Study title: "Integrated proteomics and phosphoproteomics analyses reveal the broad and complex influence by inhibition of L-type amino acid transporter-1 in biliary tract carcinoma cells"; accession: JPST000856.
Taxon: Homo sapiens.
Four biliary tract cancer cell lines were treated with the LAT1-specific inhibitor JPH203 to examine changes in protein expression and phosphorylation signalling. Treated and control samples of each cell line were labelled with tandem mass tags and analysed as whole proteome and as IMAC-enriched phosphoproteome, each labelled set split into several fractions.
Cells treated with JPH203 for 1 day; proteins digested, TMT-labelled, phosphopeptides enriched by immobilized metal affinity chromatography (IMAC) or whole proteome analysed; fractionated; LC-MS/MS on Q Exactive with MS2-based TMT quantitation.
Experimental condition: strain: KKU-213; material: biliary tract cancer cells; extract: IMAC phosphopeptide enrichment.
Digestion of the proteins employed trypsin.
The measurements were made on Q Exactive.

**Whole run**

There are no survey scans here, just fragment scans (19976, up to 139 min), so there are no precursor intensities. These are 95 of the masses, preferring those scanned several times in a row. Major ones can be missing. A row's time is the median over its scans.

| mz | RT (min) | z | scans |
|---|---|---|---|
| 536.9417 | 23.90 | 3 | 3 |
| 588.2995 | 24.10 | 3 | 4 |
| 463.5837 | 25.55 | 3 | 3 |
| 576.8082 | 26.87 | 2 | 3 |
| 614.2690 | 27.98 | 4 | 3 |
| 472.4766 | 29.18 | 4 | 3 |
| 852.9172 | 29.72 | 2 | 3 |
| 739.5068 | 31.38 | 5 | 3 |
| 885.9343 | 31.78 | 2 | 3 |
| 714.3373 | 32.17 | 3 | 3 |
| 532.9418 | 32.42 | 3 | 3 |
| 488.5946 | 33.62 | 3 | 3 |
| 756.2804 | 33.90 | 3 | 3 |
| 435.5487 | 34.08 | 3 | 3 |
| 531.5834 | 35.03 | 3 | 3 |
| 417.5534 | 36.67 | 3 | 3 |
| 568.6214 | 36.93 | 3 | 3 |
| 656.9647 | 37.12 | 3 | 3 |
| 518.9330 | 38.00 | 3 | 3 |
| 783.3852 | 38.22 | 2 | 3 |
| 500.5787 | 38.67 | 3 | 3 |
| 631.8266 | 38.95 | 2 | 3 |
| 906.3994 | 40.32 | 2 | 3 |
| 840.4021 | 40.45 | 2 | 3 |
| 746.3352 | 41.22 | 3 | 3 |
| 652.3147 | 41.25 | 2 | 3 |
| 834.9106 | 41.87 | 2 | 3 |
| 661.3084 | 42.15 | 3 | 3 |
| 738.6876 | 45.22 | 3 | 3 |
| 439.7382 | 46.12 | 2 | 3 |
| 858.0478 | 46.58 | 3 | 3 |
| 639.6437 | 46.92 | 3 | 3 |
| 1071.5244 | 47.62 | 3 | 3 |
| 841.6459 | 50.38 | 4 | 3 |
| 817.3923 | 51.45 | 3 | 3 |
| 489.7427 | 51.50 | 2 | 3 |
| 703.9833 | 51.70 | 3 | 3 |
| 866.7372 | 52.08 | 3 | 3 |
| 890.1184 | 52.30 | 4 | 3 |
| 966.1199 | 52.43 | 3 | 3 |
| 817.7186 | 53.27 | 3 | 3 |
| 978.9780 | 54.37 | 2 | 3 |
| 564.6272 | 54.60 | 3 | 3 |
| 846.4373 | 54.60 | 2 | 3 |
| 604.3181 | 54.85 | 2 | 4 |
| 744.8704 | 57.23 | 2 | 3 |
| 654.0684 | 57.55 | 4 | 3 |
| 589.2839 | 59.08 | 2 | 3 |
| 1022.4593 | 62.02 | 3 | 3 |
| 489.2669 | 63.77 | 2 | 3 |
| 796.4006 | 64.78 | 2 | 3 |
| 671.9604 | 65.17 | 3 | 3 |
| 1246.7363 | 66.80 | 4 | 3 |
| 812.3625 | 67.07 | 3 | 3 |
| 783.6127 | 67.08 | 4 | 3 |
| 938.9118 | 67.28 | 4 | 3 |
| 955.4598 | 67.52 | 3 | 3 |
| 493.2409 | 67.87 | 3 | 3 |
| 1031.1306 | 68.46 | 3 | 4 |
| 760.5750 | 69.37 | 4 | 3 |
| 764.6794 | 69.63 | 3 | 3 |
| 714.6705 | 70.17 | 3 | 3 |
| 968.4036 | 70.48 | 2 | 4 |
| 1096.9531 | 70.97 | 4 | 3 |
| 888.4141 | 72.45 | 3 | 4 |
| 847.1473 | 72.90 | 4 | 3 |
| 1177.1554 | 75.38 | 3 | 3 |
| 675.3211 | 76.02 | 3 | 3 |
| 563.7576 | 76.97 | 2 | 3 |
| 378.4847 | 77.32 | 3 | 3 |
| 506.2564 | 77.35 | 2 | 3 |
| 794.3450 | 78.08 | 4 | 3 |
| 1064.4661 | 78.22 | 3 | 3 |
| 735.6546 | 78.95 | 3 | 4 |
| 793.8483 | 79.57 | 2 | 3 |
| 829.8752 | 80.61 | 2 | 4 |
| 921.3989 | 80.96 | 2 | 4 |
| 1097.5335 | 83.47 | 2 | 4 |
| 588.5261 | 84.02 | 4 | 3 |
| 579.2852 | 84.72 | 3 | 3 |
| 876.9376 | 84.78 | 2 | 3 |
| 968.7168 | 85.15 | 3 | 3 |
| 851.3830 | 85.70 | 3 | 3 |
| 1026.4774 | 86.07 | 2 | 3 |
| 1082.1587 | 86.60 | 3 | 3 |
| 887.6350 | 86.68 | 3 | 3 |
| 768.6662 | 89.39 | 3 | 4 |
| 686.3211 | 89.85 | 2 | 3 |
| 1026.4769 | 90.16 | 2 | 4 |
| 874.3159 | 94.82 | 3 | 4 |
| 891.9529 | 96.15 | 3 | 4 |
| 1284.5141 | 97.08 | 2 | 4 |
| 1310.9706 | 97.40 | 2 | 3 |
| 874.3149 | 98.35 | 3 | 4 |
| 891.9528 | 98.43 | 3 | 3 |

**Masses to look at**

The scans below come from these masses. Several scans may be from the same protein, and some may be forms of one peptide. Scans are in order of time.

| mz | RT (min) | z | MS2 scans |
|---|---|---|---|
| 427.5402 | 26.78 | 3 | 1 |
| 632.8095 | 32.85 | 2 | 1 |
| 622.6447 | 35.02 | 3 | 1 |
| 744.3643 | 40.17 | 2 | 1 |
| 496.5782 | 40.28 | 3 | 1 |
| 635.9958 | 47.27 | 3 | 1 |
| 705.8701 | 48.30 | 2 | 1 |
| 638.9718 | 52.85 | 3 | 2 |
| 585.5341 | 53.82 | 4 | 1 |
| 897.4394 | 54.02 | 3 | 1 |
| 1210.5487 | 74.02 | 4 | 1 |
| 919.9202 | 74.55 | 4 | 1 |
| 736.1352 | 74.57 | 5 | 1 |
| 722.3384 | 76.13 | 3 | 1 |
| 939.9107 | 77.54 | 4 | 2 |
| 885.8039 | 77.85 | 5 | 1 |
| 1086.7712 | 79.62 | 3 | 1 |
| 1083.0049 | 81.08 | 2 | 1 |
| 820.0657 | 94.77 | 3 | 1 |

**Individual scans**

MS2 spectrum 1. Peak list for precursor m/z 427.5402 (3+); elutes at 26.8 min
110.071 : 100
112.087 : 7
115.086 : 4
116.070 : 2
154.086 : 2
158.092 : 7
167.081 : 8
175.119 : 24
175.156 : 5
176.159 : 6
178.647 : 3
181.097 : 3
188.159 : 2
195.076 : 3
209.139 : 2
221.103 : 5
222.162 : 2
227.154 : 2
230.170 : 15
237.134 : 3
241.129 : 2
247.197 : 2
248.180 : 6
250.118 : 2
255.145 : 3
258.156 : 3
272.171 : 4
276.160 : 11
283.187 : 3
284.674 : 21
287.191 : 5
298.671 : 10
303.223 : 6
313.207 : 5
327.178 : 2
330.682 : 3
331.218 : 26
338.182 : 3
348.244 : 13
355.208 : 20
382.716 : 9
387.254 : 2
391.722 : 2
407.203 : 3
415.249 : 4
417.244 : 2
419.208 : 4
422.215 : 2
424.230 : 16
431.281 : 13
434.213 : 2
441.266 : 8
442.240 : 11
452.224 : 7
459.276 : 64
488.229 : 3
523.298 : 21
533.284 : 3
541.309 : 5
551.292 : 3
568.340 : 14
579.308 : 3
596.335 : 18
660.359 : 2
Sequences that fit:
- [TMT6plex]-TQHVS[Phospho]PM[Oxidation]R - high
Peak annotations: imm. H = 110.07, b_2 = 459.28, b_1 = 331.22, y_1 = 175.12, y_3-CH4SO = 355.21, b_3 = 596.34, intact tag = 230.17, a_3 = 568.34, a_2 = 431.28, b_3²⁺ = 298.67, b_5-H3PO4²⁺ = 382.72, b_2-H2O = 441.27, imm. R-NH3 = 112.09, y_1-NH3 = 158.09, a_1 = 303.22, y_3 = 419.21, int(HV) = 237.13, y_2-CH4SO = 258.16, y_4-H3PO4 = 488.23, b_3-NH3 = 579.31, int(HV-CO) = 209.14

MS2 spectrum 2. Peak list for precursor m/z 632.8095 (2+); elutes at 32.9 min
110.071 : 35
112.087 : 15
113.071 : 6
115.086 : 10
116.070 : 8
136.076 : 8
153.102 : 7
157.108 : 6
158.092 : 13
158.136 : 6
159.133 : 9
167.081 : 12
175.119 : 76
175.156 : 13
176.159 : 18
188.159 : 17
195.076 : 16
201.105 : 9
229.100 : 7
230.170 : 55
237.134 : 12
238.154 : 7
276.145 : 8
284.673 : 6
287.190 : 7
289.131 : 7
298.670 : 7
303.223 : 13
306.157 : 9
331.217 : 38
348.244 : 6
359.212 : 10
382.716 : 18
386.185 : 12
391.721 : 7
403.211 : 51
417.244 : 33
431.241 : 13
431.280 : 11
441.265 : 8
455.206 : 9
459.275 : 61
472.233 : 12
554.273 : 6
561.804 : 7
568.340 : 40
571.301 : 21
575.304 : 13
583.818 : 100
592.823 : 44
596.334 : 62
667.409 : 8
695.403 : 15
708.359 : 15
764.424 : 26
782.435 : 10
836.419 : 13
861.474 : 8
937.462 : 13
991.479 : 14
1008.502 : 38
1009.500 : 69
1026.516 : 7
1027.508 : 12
Compared with scan 1, this peptide measures about 15.99 Da lighter. Shared peaks include scan 1's b_1, b_2, b_3 and y_1. Moved by the same mass: that scan's y_3 to 403.21.
Sequences that fit:
- [TMT6plex]-TQHVS[Phospho]PMR - very high
Peak annotations: precursor-H3PO4²⁺ = 583.82, y_1 = 175.12, b_3 = 596.33, b_2 = 459.28, intact tag = 230.17, y_3 = 403.21, a_3 = 568.34, b_1 = 331.22, imm. H = 110.07, b_5-H3PO4 = 764.42, y_5-H3PO4 = 571.30, b_5-H3PO4²⁺ = 382.72, imm. R-NH3 = 112.09, y_6-H3PO4 = 708.36, b_4 = 695.40, b_6-H3PO4²⁺ = 431.24, a_1 = 303.22, y_7-H3PO4 = 836.42, y_1-NH3 = 158.09, int(HV) = 237.13, y_3-NH3 = 386.19, y_4-H3PO4 = 472.23, a_2 = 431.28, int(PM-CO) = 201.11, y_2 = 306.16, b_2-H2O = 441.27, a_4 = 667.41, b_6-H3PO4 = 861.47, int(PM) = 229.10, y_2-NH3 = 289.13, y_1-H2O = 157.11

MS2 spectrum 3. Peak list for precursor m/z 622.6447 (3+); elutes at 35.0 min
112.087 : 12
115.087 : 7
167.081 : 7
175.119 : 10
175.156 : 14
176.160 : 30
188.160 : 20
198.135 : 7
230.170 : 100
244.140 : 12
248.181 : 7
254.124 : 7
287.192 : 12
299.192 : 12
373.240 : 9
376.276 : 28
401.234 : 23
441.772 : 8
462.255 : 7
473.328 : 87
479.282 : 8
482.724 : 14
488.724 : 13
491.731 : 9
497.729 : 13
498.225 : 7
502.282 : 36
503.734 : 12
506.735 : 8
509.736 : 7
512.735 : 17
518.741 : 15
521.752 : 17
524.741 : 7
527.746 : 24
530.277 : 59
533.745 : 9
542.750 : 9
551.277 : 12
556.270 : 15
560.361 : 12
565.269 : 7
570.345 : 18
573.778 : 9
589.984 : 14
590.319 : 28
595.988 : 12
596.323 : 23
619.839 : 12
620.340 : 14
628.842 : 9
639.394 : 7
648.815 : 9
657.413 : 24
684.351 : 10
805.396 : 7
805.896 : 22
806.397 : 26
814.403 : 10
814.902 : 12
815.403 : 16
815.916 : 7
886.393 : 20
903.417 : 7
Sequences that fit:
- [TMT6plex]-GNEPGSDRS[Phospho]PSPK[TMT6plex] - very high
Peak annotations: intact tag = 230.17, y_2 = 473.33, b_3 = 530.28, a_3 = 502.28, precursor-H3PO4³⁺ 13C = 590.32, y_1 = 376.28, y_5-H2O = 806.40, y_4 = 657.41, b_2 = 401.23, b_9-H3PO4²⁺ = 556.27, precursor-H3PO4³⁺ = 589.98, y_10-H3PO4²⁺ 13C = 620.34, b_1 = 287.19, y_10-H3PO4²⁺ = 619.84, y_3 = 560.36, imm. R-NH3 = 112.09, b_5 = 684.35, a_2 = 373.24, y_6-H3PO4²⁺ = 441.77

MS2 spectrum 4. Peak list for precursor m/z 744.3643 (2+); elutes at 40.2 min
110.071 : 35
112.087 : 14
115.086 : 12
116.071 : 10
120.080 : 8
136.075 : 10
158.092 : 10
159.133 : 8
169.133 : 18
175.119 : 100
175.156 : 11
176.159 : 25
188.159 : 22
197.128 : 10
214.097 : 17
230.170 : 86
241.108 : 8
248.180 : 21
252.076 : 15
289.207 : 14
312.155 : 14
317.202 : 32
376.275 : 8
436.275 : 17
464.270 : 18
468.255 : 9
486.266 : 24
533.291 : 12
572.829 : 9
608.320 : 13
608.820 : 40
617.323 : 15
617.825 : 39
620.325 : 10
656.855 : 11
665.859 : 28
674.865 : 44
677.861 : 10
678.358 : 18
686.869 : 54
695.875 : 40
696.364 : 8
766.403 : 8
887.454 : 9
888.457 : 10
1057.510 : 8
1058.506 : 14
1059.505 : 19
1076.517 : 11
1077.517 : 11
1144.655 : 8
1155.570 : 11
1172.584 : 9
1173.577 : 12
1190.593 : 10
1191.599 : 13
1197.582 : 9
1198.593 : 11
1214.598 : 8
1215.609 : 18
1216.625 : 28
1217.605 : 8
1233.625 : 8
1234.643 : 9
Sequences that fit:
- [TMT6plex]-SFS[Phospho]SQRPVDR - moderate
- [TMT6plex]-SFSS[Phospho]QRPVDR - very low
Localization is not certain.
Peak annotations, taking the likeliest candidate: y_1 = 175.12, intact tag = 230.17, b_1 = 317.20, y_4 = 486.27, b_2 = 464.27, a_2 = 436.28, a_1 = 289.21, imm. R-NH3 = 112.09, int(PVD) = 312.16, b_9-H3PO4²⁺ = 608.32, b_3-H3PO4 = 533.29, y_1-NH3 = 158.09, b_4-H3PO4 = 620.33, y_4-H2O = 468.26, imm. F = 120.08

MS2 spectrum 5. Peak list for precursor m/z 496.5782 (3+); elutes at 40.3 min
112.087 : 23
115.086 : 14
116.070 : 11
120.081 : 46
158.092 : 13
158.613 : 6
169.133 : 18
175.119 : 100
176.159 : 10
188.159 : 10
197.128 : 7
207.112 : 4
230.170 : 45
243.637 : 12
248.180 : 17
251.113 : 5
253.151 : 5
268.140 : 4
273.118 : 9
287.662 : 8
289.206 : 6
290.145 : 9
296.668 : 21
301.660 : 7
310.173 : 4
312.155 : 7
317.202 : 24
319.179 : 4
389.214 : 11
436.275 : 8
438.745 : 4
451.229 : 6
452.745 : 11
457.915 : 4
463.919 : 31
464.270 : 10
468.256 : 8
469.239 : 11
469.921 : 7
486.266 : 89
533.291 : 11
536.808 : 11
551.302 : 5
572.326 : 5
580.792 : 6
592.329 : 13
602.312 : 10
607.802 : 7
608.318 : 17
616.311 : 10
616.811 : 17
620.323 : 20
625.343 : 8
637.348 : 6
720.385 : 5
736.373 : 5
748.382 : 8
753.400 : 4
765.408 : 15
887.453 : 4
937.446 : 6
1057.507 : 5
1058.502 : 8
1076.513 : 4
Sequences that fit:
- [TMT6plex]-SFSS[Phospho]QRPVDR - high
- [TMT6plex]-SFS[Phospho]SQRPVDR - very low
Localization is not certain.
Peak annotations, taking the likeliest candidate: y_1 = 175.12, y_4 = 486.27, imm. F = 120.08, intact tag = 230.17, precursor-H3PO4³⁺ = 463.92, b_1 = 317.20, imm. R-NH3 = 112.09, b_4-H3PO4 = 620.32, int(PV-CO) = 169.13, b_9-H3PO4²⁺ = 608.32, y_1-NH3 = 158.09, y_4²⁺ = 243.64, y_3 = 389.21, y_4-NH3 = 469.24, b_6-H3PO4²⁺ = 452.75, b_3-H2O = 533.29, b_2 = 464.27, y_2-NH3 = 273.12, y_2 = 290.15, b_5-H3PO4 = 748.38, y_5-NH3 = 625.34, a_2 = 436.28, y_4-H2O = 468.26, int(PV) = 197.13, int(PVD) = 312.16, a_1 = 289.21, b_3 = 551.30, y_6-NH3 = 753.40

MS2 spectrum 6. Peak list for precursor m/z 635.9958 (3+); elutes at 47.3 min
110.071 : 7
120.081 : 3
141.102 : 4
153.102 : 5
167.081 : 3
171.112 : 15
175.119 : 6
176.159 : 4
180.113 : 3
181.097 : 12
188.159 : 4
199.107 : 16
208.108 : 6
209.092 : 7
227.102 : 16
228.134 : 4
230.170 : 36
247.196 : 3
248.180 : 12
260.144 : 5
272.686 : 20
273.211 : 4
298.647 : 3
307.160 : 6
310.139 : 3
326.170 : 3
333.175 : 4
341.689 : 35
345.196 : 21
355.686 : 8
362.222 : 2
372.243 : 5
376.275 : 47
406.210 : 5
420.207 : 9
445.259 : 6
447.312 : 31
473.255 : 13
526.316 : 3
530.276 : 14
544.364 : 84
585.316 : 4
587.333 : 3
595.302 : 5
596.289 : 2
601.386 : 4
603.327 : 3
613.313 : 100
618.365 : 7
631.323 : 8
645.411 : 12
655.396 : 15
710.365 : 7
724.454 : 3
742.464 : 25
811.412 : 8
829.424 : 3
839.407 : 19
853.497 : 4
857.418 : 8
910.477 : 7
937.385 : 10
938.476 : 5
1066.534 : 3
Sequences that fit:
- [TMT6plex]-DQGT[Phospho]PEVQPTPAK[TMT6plex] - very high
Peak annotations: b_4-H3PO4 = 613.31, y_3 = 544.36, y_1 = 376.28, intact tag = 230.17, y_2 = 447.31, y_5 = 742.46, b_1 = 345.20, y_3²⁺ = 272.69, b_6-H3PO4 = 839.41, int(PT) = 199.11, int(PE) = 227.10, int(PT-CO) = 171.11, b_3 = 530.28, b_2 = 473.26, y_4 = 645.41, int(PT-H2O) = 181.10, b_6 = 937.39, b_5-H3PO4 = 710.37, int(PE-H2O) = 209.09, a_2 = 445.26, b_7-H3PO4 = 938.48, int(VQ) = 228.13, y_6-NH3 = 853.50, b_8-H3PO4 = 1066.53, y_5-H2O = 724.45, int(PEV) = 326.17

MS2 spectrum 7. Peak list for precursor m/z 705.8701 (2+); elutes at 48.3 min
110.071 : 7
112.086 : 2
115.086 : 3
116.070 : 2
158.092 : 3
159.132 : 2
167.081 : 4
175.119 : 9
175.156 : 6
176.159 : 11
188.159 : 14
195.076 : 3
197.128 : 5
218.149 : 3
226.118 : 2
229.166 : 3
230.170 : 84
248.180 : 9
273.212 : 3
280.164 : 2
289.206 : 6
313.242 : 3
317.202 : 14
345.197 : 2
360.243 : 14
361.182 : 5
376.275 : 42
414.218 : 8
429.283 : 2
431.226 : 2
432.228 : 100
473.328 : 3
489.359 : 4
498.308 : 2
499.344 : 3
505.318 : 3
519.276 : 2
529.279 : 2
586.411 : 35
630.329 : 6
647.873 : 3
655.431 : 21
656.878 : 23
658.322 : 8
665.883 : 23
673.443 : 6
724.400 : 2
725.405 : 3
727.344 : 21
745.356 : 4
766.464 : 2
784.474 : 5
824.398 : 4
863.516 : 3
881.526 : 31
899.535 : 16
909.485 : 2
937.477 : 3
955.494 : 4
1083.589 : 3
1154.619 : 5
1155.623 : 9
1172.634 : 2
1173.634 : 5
Sequences that fit:
- [TMT6plex]-SDPES[Phospho]PIK[TMT6plex] - very high
Peak annotations: b_2 = 432.23, intact tag = 230.17, y_1 = 376.28, y_3 = 586.41, y_6-H3PO4 = 881.53, precursor-H3PO4²⁺ = 656.88, y_4-H3PO4 = 655.43, b_5-H3PO4 = 727.34, b_1 = 317.20, b_4 = 658.32, b_2-H2O = 414.22, a_1 = 289.21, a_4 = 630.33, y_5-H3PO4 = 784.47, b_6-H3PO4 = 824.40, y_2 = 489.36, b_7-H3PO4 = 937.48, b_3 = 529.28

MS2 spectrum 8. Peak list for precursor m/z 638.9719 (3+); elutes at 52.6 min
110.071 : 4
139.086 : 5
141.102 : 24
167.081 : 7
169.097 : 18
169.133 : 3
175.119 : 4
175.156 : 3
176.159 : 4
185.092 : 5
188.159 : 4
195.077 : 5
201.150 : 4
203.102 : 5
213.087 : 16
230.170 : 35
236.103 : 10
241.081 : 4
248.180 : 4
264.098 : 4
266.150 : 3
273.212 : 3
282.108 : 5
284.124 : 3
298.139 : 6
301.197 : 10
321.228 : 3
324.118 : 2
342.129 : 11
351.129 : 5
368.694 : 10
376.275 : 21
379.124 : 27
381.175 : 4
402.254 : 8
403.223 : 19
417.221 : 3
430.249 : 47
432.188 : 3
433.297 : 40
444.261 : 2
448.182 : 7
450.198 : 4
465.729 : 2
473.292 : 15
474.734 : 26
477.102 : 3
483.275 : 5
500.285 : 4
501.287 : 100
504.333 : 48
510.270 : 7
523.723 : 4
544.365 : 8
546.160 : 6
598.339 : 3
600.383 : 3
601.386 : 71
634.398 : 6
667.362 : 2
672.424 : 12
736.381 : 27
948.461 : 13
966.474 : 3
Sequences that fit:
- [TMT6plex]-AEAPS[Phospho]S[Phospho]PDVAPAGK[TMT6plex] - very high
Peak annotations: b_3 = 501.29, y_4 = 601.39, y_3 = 504.33, b_2 = 430.25, y_2 = 433.30, intact tag = 230.17, int(AP-CO) = 141.10, y_1 = 376.28, int(AP) = 169.10, int(PD) = 213.09, a_3 = 473.29, y_5 = 672.42, y_4²⁺ = 301.20, a_2 = 402.25, int(EAP) = 298.14, b_3-H2O = 483.28, int(PD-CO) = 185.09, b_4 = 598.34, a_1 = 273.21, b_5-H3PO4 = 667.36

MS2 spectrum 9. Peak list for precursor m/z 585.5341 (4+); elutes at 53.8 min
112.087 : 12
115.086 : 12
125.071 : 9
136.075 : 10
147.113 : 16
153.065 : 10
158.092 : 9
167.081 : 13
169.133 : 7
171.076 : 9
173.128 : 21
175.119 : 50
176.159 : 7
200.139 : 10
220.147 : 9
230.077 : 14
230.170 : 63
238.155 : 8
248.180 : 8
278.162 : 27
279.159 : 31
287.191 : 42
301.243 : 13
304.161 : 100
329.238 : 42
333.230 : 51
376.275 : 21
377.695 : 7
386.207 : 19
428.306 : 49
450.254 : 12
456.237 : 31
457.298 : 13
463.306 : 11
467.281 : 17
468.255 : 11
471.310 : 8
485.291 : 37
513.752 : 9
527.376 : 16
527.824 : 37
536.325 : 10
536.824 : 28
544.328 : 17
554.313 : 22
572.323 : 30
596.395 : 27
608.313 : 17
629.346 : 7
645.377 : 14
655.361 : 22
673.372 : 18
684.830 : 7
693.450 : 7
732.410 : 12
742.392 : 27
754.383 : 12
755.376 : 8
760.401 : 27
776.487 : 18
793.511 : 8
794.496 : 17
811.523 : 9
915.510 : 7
Sequences that fit:
- [TMT6plex]-GPTSTSIDNIDGT[Phospho]PVRDER - very high
Peak annotations: y_2 = 304.16, intact tag = 230.17, y_1 = 175.12, b_1 = 287.19, b_3 = 485.29, y_8-H3PO4²⁺ = 456.24, b_4 = 572.32, b_6-H2O = 742.39, b_6 = 760.40, b_5-H2O = 655.36, b_4-H2O = 554.31, y_6²⁺ = 386.21, b_5 = 673.37, a_4 = 544.33, b_3-H2O = 467.28, a_5 = 645.38, a_3 = 457.30, a_6 = 732.41, y_6-NH3 = 754.38, imm. R-NH3 = 112.09, int(PVRD) = 468.26, y_9-H3PO4²⁺ = 513.75, y_1-NH3 = 158.09, y_6-NH3²⁺ = 377.70, y_12-H3PO4²⁺ = 684.83

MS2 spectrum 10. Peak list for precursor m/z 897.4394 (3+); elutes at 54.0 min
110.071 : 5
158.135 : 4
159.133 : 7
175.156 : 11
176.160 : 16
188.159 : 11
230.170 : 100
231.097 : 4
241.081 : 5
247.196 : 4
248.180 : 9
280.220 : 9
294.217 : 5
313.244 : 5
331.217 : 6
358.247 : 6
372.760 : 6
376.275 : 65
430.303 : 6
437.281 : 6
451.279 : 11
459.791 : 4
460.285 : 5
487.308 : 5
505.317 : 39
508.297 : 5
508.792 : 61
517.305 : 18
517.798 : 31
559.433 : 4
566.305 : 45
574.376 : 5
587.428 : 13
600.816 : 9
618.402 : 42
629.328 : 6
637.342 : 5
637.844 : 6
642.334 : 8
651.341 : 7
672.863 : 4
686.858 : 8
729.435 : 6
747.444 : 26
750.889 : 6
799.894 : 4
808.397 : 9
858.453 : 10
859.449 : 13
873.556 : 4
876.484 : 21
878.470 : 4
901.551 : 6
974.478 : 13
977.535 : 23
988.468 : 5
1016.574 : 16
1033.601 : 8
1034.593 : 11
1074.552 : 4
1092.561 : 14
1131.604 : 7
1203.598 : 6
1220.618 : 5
Sequences that fit:
- [TMT6plex]-K[TMT6plex]QGEDN[Deamidated]S[Phospho]TAQDTEELEK[TMT6plex] - high
Peak annotations: intact tag = 230.17, y_1 = 376.28, b_5²⁺ = 508.79, b_6²⁺ = 566.31, y_3 = 618.40, y_2 = 505.32, y_4 = 747.44, y_6 = 977.54, y_5 = 876.48, b_5 = 1016.57, y_7 = 1092.56, b_1 = 587.43, b_4²⁺ = 451.28, b_7-H3PO4²⁺ = 600.82, b_11-H3PO4²⁺ = 808.40, b_9-H3PO4²⁺ = 686.86, b_8-H3PO4²⁺ = 651.34, b_6 = 1131.60, b_2²⁺ = 358.25, y_4-H2O = 729.44, b_10-H3PO4²⁺ = 750.89, y_8-NH3 = 1203.60, b_4 = 901.55, b_1²⁺ = 294.22, y_8 = 1220.62, y_2-H2O = 487.31, int(TE) = 231.10, a_4 = 873.56, y_7-H2O = 1074.55, a_1 = 559.43

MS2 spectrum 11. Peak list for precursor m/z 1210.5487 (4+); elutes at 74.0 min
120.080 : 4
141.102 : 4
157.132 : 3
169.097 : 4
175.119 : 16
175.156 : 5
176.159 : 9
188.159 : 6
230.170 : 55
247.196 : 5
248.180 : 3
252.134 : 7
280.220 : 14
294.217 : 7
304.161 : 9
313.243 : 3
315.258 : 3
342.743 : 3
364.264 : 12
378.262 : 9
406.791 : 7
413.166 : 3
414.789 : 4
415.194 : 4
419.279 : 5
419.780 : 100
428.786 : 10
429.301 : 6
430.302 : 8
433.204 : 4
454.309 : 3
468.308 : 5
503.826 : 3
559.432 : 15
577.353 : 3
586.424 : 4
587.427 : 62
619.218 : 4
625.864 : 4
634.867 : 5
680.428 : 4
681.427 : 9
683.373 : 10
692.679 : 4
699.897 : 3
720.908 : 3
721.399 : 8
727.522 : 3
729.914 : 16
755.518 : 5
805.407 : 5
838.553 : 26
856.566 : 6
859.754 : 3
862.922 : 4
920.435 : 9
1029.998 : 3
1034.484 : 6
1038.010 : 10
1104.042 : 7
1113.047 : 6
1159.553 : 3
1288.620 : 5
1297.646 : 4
Sequences that fit:
- [TMT6plex]-K[TMT6plex]PAT[Phospho]PAEDDEDDDIDLFGS[Phospho]DNEEEDK[TMT6plex]EAAQLREER - very high
Peak annotations: b_4-H3PO4²⁺ = 419.78, b_1 = 587.43, intact tag = 230.17, b_4-H3PO4 = 838.55, y_1 = 175.12, y_10²⁺ = 729.91, a_1 = 559.43, b_9-H3PO4²⁺ = 683.37, y_15²⁺ = 1038.01, b_3²⁺ = 378.26, y_2 = 304.16, b_13-H3PO4²⁺ = 920.44, y_10-NH3²⁺ = 721.40, b_1²⁺ = 294.22, b_15-H3PO4²⁺ = 1034.48, b_5-H3PO4²⁺ = 468.31, b_3 = 755.52, y_20-H3PO4²⁺ = 1288.62, b_11-H3PO4²⁺ = 805.41, y_3 = 433.20, y_3-H2O = 415.19, int(PA) = 169.10, b_8-H3PO4²⁺ = 625.86, b_12-H3PO4²⁺ = 862.92, int(PA-CO) = 141.10, imm. F = 120.08, int(PAED) = 413.17, a_3 = 727.52, y_10-H2O²⁺ = 720.91, b_2²⁺ = 342.74, b_6-H3PO4²⁺ = 503.83

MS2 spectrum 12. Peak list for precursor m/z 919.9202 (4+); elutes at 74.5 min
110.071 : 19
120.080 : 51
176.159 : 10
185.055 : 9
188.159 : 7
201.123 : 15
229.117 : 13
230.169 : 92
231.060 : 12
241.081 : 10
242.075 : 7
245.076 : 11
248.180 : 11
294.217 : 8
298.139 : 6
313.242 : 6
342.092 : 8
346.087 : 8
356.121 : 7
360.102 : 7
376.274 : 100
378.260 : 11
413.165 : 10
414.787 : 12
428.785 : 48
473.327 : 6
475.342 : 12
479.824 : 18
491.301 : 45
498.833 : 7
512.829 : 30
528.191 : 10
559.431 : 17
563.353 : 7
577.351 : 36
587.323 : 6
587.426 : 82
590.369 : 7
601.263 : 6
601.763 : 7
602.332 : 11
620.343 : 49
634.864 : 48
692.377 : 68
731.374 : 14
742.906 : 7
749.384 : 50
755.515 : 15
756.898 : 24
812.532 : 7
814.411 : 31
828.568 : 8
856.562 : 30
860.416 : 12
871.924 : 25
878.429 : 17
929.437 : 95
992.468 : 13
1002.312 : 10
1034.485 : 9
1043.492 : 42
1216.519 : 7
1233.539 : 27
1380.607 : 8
Against scan 11, the neutral mass is about 1162.51 Da lighter. The peaks in common include scan 11's b_1, b_1²⁺, b_3 and b_3²⁺.
Sequences that fit:
- [TMT6plex]-K[TMT6plex]PATPAEDDEDDDIDLFGS[Phospho]DNEEEDK[TMT6plex] - very high
Peak annotations: y_1 = 376.27, b_13²⁺ = 929.44, intact tag = 230.17, b_1 = 587.43, b_9²⁺ = 692.38, imm. F = 120.08, y_4 = 749.38, y_3 = 620.34, b_4²⁺ = 428.79, b_8²⁺ = 634.86, y_2 = 491.30, b_15²⁺ = 1043.49, b_7²⁺ = 577.35, b_11²⁺ = 814.41, b_6²⁺ = 512.83, b_4 = 856.56, y_9-H3PO4 = 1233.54, b_12²⁺ = 871.92, b_10²⁺ = 756.90, y_5 = 878.43, a_1 = 559.43, b_3 = 755.52, int(DI-CO) = 201.12, y_4-H2O = 731.37, int(DI) = 229.12, y_6 = 992.47, int(DD) = 231.06, y_5-H2O = 860.42, b_3²⁺ = 378.26, int(ED) = 245.08, y_3-H2O = 602.33, int(PAED) = 413.17, int(PAEDD) = 528.19, b_15-H2O²⁺ = 1034.49, int(EDD-H2O) = 342.09, b_1²⁺ = 294.22, y_10-H3PO4 = 1380.61, int(DDD) = 346.09, a_4 = 828.57, int(EDD) = 360.10, int(PAE) = 298.14

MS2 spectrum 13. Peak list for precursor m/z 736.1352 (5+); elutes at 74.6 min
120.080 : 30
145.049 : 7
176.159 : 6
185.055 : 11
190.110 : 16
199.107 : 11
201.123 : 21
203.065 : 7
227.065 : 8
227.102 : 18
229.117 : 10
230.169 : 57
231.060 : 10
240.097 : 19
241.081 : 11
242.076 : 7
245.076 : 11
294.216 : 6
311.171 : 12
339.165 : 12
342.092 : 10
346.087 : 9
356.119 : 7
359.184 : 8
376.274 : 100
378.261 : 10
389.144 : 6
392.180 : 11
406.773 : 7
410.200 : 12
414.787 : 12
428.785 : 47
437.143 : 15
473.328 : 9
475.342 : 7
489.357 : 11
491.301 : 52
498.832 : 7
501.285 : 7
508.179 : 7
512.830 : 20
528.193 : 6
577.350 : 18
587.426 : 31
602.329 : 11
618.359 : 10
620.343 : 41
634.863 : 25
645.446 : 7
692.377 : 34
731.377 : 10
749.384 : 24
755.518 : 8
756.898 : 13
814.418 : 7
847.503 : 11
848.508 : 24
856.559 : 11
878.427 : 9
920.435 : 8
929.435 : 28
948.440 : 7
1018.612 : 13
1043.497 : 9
The same neutral mass as scan 12, in a different charge state and at about the same time. The peaks in common include that scan's b_11²⁺, b_13²⁺, b_15²⁺, y_1, y_2, y_3, y_4 and y_5.
Sequences that fit:
- [TMT6plex]-K[TMT6plex]PATPAEDDEDDDIDLFGS[Phospho]DNEEEDK[TMT6plex] - very high
Peak annotations: y_1 = 376.27, intact tag = 230.17, y_2 = 491.30, b_4²⁺ = 428.79, y_3 = 620.34, b_9²⁺ = 692.38, b_1 = 587.43, imm. F = 120.08, b_13²⁺ = 929.44, b_8²⁺ = 634.86, y_4 = 749.38, int(DI-CO) = 201.12, b_6²⁺ = 512.83, b_7²⁺ = 577.35, b_10²⁺ = 756.90, b_4 = 856.56, int(ED) = 245.08, y_3-H2O = 602.33, int(TP) = 199.11, b_3²⁺ = 378.26, y_4-H2O = 731.38, int(DI) = 229.12, int(DD) = 231.06, b_15²⁺ = 1043.50, int(DDD) = 346.09, y_5 = 878.43, b_13-H2O²⁺ = 920.44, int(ED-H2O) = 227.07, b_3 = 755.52, int(DD-CO) = 203.07, b_11²⁺ = 814.42, b_1²⁺ = 294.22, int(PAEDD) = 528.19

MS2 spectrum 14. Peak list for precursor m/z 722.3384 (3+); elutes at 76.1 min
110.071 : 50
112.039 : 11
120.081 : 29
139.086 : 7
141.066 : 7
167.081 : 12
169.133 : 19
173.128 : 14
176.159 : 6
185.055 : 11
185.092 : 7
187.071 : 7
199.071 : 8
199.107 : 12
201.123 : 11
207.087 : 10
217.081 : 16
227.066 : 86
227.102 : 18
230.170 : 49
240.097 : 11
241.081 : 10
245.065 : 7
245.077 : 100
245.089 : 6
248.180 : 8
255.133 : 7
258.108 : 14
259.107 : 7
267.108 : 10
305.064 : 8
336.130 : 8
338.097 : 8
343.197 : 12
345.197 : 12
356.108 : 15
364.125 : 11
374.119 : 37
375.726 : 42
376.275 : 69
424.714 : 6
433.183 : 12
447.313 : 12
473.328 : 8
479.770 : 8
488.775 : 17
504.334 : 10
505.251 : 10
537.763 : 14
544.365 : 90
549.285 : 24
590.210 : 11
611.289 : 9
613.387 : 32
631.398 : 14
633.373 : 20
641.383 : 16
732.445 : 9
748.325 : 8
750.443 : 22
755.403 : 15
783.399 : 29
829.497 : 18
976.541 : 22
Sequences that fit:
- [Acetyl]-SDEFSLADALPEHS[Phospho]PAK[TMT6plex] - very high
Peak annotations: b_2 = 245.08, y_3 = 544.37, b_2-H2O = 227.07, y_1 = 376.28, imm. H = 110.07, intact tag = 230.17, y_5-H3PO4²⁺ = 375.73, b_3 = 374.12, y_4-H3PO4 = 613.39, imm. F = 120.08, y_7-H3PO4 = 976.54, y_5-H3PO4 = 750.44, int(PE) = 227.10, y_7-H3PO4²⁺ = 488.78, a_2 = 217.08, b_3-H2O = 356.11, int(SL-CO) = 173.13, y_7²⁺ = 537.76, int(ADA) = 258.11, int(PE-CO) = 199.11, y_2 = 447.31, b_5-H2O = 590.21, int(SL) = 201.12, int(EH) = 267.11, int(HS[Phospho]) = 305.06, int(AD) = 187.07, y_5²⁺ = 424.71

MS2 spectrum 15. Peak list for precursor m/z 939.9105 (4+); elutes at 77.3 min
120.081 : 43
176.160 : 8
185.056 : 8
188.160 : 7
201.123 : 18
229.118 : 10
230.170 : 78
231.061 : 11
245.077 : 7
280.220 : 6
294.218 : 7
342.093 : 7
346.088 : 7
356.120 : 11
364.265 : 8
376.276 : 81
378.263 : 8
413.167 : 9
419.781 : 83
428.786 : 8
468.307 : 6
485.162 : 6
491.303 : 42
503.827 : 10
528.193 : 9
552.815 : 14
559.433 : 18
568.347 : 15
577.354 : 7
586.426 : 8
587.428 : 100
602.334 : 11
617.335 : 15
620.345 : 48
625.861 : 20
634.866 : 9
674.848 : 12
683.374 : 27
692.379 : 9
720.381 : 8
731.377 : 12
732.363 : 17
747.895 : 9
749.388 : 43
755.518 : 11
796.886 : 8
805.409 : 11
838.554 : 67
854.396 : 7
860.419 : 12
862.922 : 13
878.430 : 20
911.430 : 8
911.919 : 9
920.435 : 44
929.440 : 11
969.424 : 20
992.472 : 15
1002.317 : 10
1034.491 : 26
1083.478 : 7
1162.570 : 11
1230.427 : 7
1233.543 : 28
Against scan 12, the neutral mass is about 79.96 Da heavier. The peaks in common include that scan's b_3, b_3²⁺, y_1, y_2, y_3, y_4, y_5 and y_6. Shifted by that mass, divided by the ion's charge: scan 12's b_6²⁺ to 552.82, b_7²⁺ to 617.34, b_8²⁺ to 674.85, b_9²⁺ to 732.36, b_10²⁺ to 796.89.
Sequences that fit:
- [TMT6plex]-K[TMT6plex]PAT[Phospho]PAEDDEDDDIDLFGS[Phospho]DNEEEDK[TMT6plex] - very high
Peak annotations: b_1 = 587.43, b_4-H3PO4²⁺ = 419.78, y_1 = 376.28, intact tag = 230.17, b_4-H3PO4 = 838.55, y_3 = 620.35, b_13-H3PO4²⁺ = 920.44, imm. F = 120.08, y_4 = 749.39, y_2 = 491.30, y_9-H3PO4 = 1233.54, b_9-H3PO4²⁺ = 683.37, b_15-H3PO4²⁺ = 1034.49, b_13²⁺ = 969.42, b_8-H3PO4²⁺ = 625.86, y_5 = 878.43, int(DI-CO) = 201.12, a_1 = 559.43, b_9²⁺ = 732.36, b_7-H3PO4²⁺ = 568.35, b_7²⁺ = 617.34, y_6 = 992.47, b_6²⁺ = 552.82, b_12-H3PO4²⁺ = 862.92, b_8²⁺ = 674.85, y_4-H2O = 731.38, y_5-H2O = 860.42, b_11-H3PO4²⁺ = 805.41, int(DD) = 231.06, b_3 = 755.52, y_3-H2O = 602.33, b_6-H3PO4²⁺ = 503.83, int(DI) = 229.12, b_12²⁺ = 911.92, int(PAED) = 413.17, b_10-H3PO4²⁺ = 747.90, int(PAEDD) = 528.19, b_3²⁺ = 378.26, b_10²⁺ = 796.89, b_1²⁺ = 294.22, b_15²⁺ = 1083.48, int(DDD) = 346.09, b_11²⁺ = 854.40, int(ED) = 245.08, b_5-H3PO4²⁺ = 468.31

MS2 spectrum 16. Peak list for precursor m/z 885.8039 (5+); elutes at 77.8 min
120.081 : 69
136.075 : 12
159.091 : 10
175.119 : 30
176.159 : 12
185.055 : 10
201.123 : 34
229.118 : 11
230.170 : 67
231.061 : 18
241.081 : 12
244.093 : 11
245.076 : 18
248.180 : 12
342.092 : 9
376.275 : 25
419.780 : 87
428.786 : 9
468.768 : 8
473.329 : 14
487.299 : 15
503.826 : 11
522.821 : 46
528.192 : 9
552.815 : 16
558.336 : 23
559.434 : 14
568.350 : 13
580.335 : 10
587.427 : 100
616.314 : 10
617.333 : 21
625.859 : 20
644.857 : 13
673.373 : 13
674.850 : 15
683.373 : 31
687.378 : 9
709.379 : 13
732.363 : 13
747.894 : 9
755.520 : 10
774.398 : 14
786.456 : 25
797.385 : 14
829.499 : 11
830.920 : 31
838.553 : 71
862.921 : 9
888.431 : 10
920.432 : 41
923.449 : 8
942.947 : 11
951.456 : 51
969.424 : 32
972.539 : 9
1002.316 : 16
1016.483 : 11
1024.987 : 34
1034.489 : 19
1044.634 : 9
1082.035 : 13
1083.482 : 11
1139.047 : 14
Relative to scan 11, the neutral mass is about 414.18 Da lighter. Recurring here: scan 11's b_1, b_3 and y_1. Moved by the same mass, divided by the ion's charge: scan 11's y_10²⁺ to 522.82 (y_7²⁺ here), y_15²⁺ to 830.92 (y_12²⁺ here).
Sequences that fit:
- [TMT6plex]-K[TMT6plex]PAT[Phospho]PAEDDEDDDIDLFGS[Phospho]DNEEEDK[TMT6plex]EAAQLR - very high
Peak annotations: b_1 = 587.43, b_4-H3PO4²⁺ = 419.78, b_4-H3PO4 = 838.55, imm. F = 120.08, intact tag = 230.17, y_15-H3PO4²⁺ = 951.46, y_7²⁺ = 522.82, b_13-H3PO4²⁺ = 920.43, y_16-H3PO4²⁺ = 1024.99, int(DI-CO) = 201.12, b_13²⁺ = 969.42, y_12²⁺ = 830.92, b_9-H3PO4²⁺ = 683.37, y_1 = 175.12, y_5 = 558.34, b_7²⁺ = 617.33, b_8-H3PO4²⁺ = 625.86, b_15-H3PO4²⁺ = 1034.49, int(DD) = 231.06, int(ED) = 245.08, b_6²⁺ = 552.82, y_4 = 487.30, b_8²⁺ = 674.85, a_1 = 559.43, y_18-H3PO4²⁺ = 1139.05, b_9²⁺ = 732.36, int(DK[TMT6plex]EA) = 673.37, y_9²⁺ = 644.86, y_10²⁺ = 709.38, b_7-H3PO4²⁺ = 568.35, int(NE) = 244.09, int(DI) = 229.12, b_15²⁺ = 1083.48, b_6-H3PO4²⁺ = 503.83, b_3 = 755.52, y_8²⁺ = 580.34, y_13²⁺ = 888.43, b_10-H3PO4²⁺ = 747.89, y_7 = 1044.63, int(PAEDD) = 528.19, b_12-H3PO4²⁺ = 862.92, y_6 = 687.38, b_4²⁺ = 468.77

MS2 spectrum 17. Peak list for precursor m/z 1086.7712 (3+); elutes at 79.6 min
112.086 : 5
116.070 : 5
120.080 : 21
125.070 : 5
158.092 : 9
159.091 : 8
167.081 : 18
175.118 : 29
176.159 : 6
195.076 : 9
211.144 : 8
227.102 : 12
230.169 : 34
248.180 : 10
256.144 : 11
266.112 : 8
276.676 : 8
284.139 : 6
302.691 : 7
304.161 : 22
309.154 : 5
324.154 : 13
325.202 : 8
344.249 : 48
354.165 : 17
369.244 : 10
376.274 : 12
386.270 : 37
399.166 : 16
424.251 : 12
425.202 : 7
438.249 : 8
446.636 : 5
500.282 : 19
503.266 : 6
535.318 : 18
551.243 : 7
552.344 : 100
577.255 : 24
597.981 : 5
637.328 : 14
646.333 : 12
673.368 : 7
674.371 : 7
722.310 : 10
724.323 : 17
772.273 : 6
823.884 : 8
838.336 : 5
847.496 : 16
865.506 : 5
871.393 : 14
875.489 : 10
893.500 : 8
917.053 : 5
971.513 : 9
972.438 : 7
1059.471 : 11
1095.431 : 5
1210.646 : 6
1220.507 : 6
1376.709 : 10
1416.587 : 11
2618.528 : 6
Sequences that fit:
- [TMT6plex]-RPS[Phospho]PPEPWDEEDGAS[Phospho]C[Carbamidomethyl]STFFGSEER - high
Peak annotations: b_3-H3PO4 = 552.34, b_1 = 386.27, intact tag = 230.17, y_1 = 175.12, y_5 = 577.26, y_2 = 304.16, imm. F = 120.08, y_6 = 724.32, int(PWD) = 399.17, b_9-H3PO4²⁺ = 637.33, y_7 = 871.39, int(PPE) = 324.15, int(PE) = 227.10, y_13-H3PO4 = 1416.59, int(PW-CO) = 256.14, y_9 = 1059.47, b_6-H3PO4 = 875.49, int(PPEPWD) = 722.31, y_1-NH3 = 158.09, b_6-H3PO4²⁺ = 438.25, b_12-H3PO4²⁺ = 823.88, imm. W = 159.09, b_4-H3PO4²⁺ = 325.20, b_3-H3PO4²⁺ = 276.68, y_8 = 972.44, int(PW) = 284.14, int(PWDEED) = 772.27, imm. R-NH3 = 112.09

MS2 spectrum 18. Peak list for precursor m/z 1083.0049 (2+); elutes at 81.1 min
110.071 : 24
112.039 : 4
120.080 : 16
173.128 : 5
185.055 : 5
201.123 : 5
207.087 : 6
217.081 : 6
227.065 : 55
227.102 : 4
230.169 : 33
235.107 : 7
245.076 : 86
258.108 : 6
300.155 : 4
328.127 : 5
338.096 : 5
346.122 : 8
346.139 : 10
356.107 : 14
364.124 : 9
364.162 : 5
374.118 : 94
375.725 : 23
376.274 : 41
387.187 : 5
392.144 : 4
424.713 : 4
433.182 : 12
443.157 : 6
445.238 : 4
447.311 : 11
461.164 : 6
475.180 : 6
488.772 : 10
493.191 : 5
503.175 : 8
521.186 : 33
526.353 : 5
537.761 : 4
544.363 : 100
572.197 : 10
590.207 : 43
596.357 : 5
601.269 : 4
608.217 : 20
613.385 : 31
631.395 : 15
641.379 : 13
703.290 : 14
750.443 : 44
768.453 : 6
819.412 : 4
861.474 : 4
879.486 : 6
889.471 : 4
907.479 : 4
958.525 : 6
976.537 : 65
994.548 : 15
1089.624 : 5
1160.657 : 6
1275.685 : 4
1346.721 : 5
Same neutral mass as scan 14, at another charge, but 5 min later. Recurring here: that scan's b_2, b_3, y_1, y_2 and y_3.
Sequences that fit:
- [Acetyl]-SDEFSLADALPEHS[Phospho]PAK[TMT6plex] - very high
Peak annotations: y_3 = 544.36, b_3 = 374.12, b_2 = 245.08, y_7-H3PO4 = 976.54, b_2-H2O = 227.07, y_5-H3PO4 = 750.44, b_5-H2O = 590.21, y_1 = 376.27, intact tag = 230.17, b_4 = 521.19, y_4-H3PO4 = 613.39, imm. H = 110.07, b_5 = 608.22, imm. F = 120.08, b_3-H2O = 356.11, b_6-H2O = 703.29, y_2 = 447.31, b_4-H2O = 503.18, a_3 = 346.12, int(FS) = 235.11, y_6-H3PO4 = 879.49, a_2 = 217.08, int(ADA) = 258.11, y_9-H3PO4 = 1160.66, a_4 = 493.19, y_11-H3PO4 = 1346.72, int(SL-CO) = 173.13, int(SL) = 201.12, int(PEH) = 364.16, y_3-H2O = 526.35, y_8-H3PO4 = 1089.62, int(SLAD) = 387.19, y_10-H3PO4 = 1275.69, int(DEF) = 392.14, int(LAD) = 300.16, int(PE) = 227.10

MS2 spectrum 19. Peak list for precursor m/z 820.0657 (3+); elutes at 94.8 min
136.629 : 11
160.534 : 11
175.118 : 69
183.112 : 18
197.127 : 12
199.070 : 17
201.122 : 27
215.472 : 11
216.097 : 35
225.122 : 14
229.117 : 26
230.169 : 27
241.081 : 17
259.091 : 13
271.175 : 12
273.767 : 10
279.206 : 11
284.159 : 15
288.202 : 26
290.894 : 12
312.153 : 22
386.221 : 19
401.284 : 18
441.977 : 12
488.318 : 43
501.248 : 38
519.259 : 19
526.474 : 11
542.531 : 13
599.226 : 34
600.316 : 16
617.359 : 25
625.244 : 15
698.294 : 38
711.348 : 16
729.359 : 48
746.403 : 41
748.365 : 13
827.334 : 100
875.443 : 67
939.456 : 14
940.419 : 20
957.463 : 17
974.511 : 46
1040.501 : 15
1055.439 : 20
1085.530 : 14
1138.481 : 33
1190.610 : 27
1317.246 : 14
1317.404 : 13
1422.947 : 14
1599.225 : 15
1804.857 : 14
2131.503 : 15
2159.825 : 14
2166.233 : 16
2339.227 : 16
Sequences that fit:
- [TMT6plex]-SS[Phospho]DVELDTLSQVEEESLLR - moderate
- [TMT6plex]-S[Phospho]SDVELDTLSQVEEESLLR - very low
Localization is not certain.
Peak annotations, taking the likeliest candidate: b_5 = 827.33, y_1 = 175.12, y_7 = 875.44, b_5-H3PO4 = 729.36, y_8 = 974.51, y_4 = 488.32, y_6 = 746.40, b_3-H3PO4 = 501.25, b_4 = 698.29, int(SQ) = 216.10, b_3 = 599.23, b_8-H2O = 1138.48, intact tag = 230.17, int(LS) = 201.12, int(VE) = 229.12, y_2 = 288.20, y_5 = 617.36, b_7 = 1055.44, b_6 = 940.42, b_2-H3PO4 = 386.22, int(LS-H2O) = 183.11, y_3 = 401.28, b_7-H3PO4 = 957.46, int(EE-H2O) = 241.08, b_4-H3PO4 = 600.32, int(EE) = 259.09, y_2-NH3 = 271.18

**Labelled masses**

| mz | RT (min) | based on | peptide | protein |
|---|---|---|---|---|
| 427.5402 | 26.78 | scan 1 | [TMT6plex]-TQHVS[Phospho]PM[Oxidation]R | EEF1D |
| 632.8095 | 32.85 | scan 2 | [TMT6plex]-TQHVS[Phospho]PMR | EEF1D |
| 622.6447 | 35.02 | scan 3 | [TMT6plex]-GNEPGSDRS[Phospho]PSPK[TMT6plex] | a variant or close relative of RPRD2 |
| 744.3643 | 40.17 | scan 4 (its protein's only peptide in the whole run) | [TMT6plex]-SFS[Phospho]SQRPVDR (site uncertain) | PRRC2C (rests on one peptide) |
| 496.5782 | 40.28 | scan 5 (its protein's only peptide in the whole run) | [TMT6plex]-SFSS[Phospho]QRPVDR (site uncertain) | PRRC2C (rests on one peptide) |
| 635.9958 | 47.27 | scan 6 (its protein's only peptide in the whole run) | [TMT6plex]-DQGT[Phospho]PEVQPTPAK[TMT6plex] | RECQL5 (rests on one peptide) |
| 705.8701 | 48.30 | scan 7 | [TMT6plex]-SDPES[Phospho]PIK[TMT6plex] | EHBP1 |
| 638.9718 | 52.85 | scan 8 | [TMT6plex]-AEAPS[Phospho]S[Phospho]PDVAPAGK[TMT6plex] | PHRF1 |
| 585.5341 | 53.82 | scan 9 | [TMT6plex]-GPTSTSIDNIDGT[Phospho]PVRDER | RPRD2 |
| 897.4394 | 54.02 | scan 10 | [TMT6plex]-K[TMT6plex]QGEDN[Deamidated]S[Phospho]TAQDTEELEK[TMT6plex] | MTDH |
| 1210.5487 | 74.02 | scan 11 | [TMT6plex]-K[TMT6plex]PAT[Phospho]PAEDDEDDDIDLFGS[Phospho]DNEEEDK[TMT6plex]EAAQLREER | EEF1D |
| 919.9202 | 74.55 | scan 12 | [TMT6plex]-K[TMT6plex]PATPAEDDEDDDIDLFGS[Phospho]DNEEEDK[TMT6plex] | EEF1D |
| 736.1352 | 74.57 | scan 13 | [TMT6plex]-K[TMT6plex]PATPAEDDEDDDIDLFGS[Phospho]DNEEEDK[TMT6plex] | EEF1D |
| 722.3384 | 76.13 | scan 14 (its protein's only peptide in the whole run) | [Acetyl]-SDEFSLADALPEHS[Phospho]PAK[TMT6plex] | MAPK1IP1L (rests on one peptide) |
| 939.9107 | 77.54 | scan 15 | [TMT6plex]-K[TMT6plex]PAT[Phospho]PAEDDEDDDIDLFGS[Phospho]DNEEEDK[TMT6plex] | EEF1D |
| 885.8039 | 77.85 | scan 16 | [TMT6plex]-K[TMT6plex]PAT[Phospho]PAEDDEDDDIDLFGS[Phospho]DNEEEDK[TMT6plex]EAAQLR | EEF1D |
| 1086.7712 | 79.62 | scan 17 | [TMT6plex]-RPS[Phospho]PPEPWDEEDGAS[Phospho]C[Carbamidomethyl]STFFGSEER | PHRF1 |
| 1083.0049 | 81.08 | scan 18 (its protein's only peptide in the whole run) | [Acetyl]-SDEFSLADALPEHS[Phospho]PAK[TMT6plex] | MAPK1IP1L (rests on one peptide) |
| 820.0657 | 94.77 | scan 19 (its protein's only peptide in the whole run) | [TMT6plex]-SS[Phospho]DVELDTLSQVEEESLLR (site uncertain) | NCBP3 (rests on one peptide) |

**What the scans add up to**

- Scans 1, 2, 11, 12, 13, 15 and 16: 4 peptides of Elongation factor 1-delta (EEF1D, P29692). These scans cover residues 129-136 and 144-178 of its 281 residues.
- Scans 3 and 9: 2 peptides of Regulation of nuclear pre-mRNA domain-containing protein 2 (RPRD2, Q5VT52) or of its close relatives.
- Scans 8 and 17: 2 peptides of PHD and RING finger domain-containing protein 1 (PHRF1, Q9P1Y6). These scans cover residues 934-958 and 1355-1368 of its 1649 residues.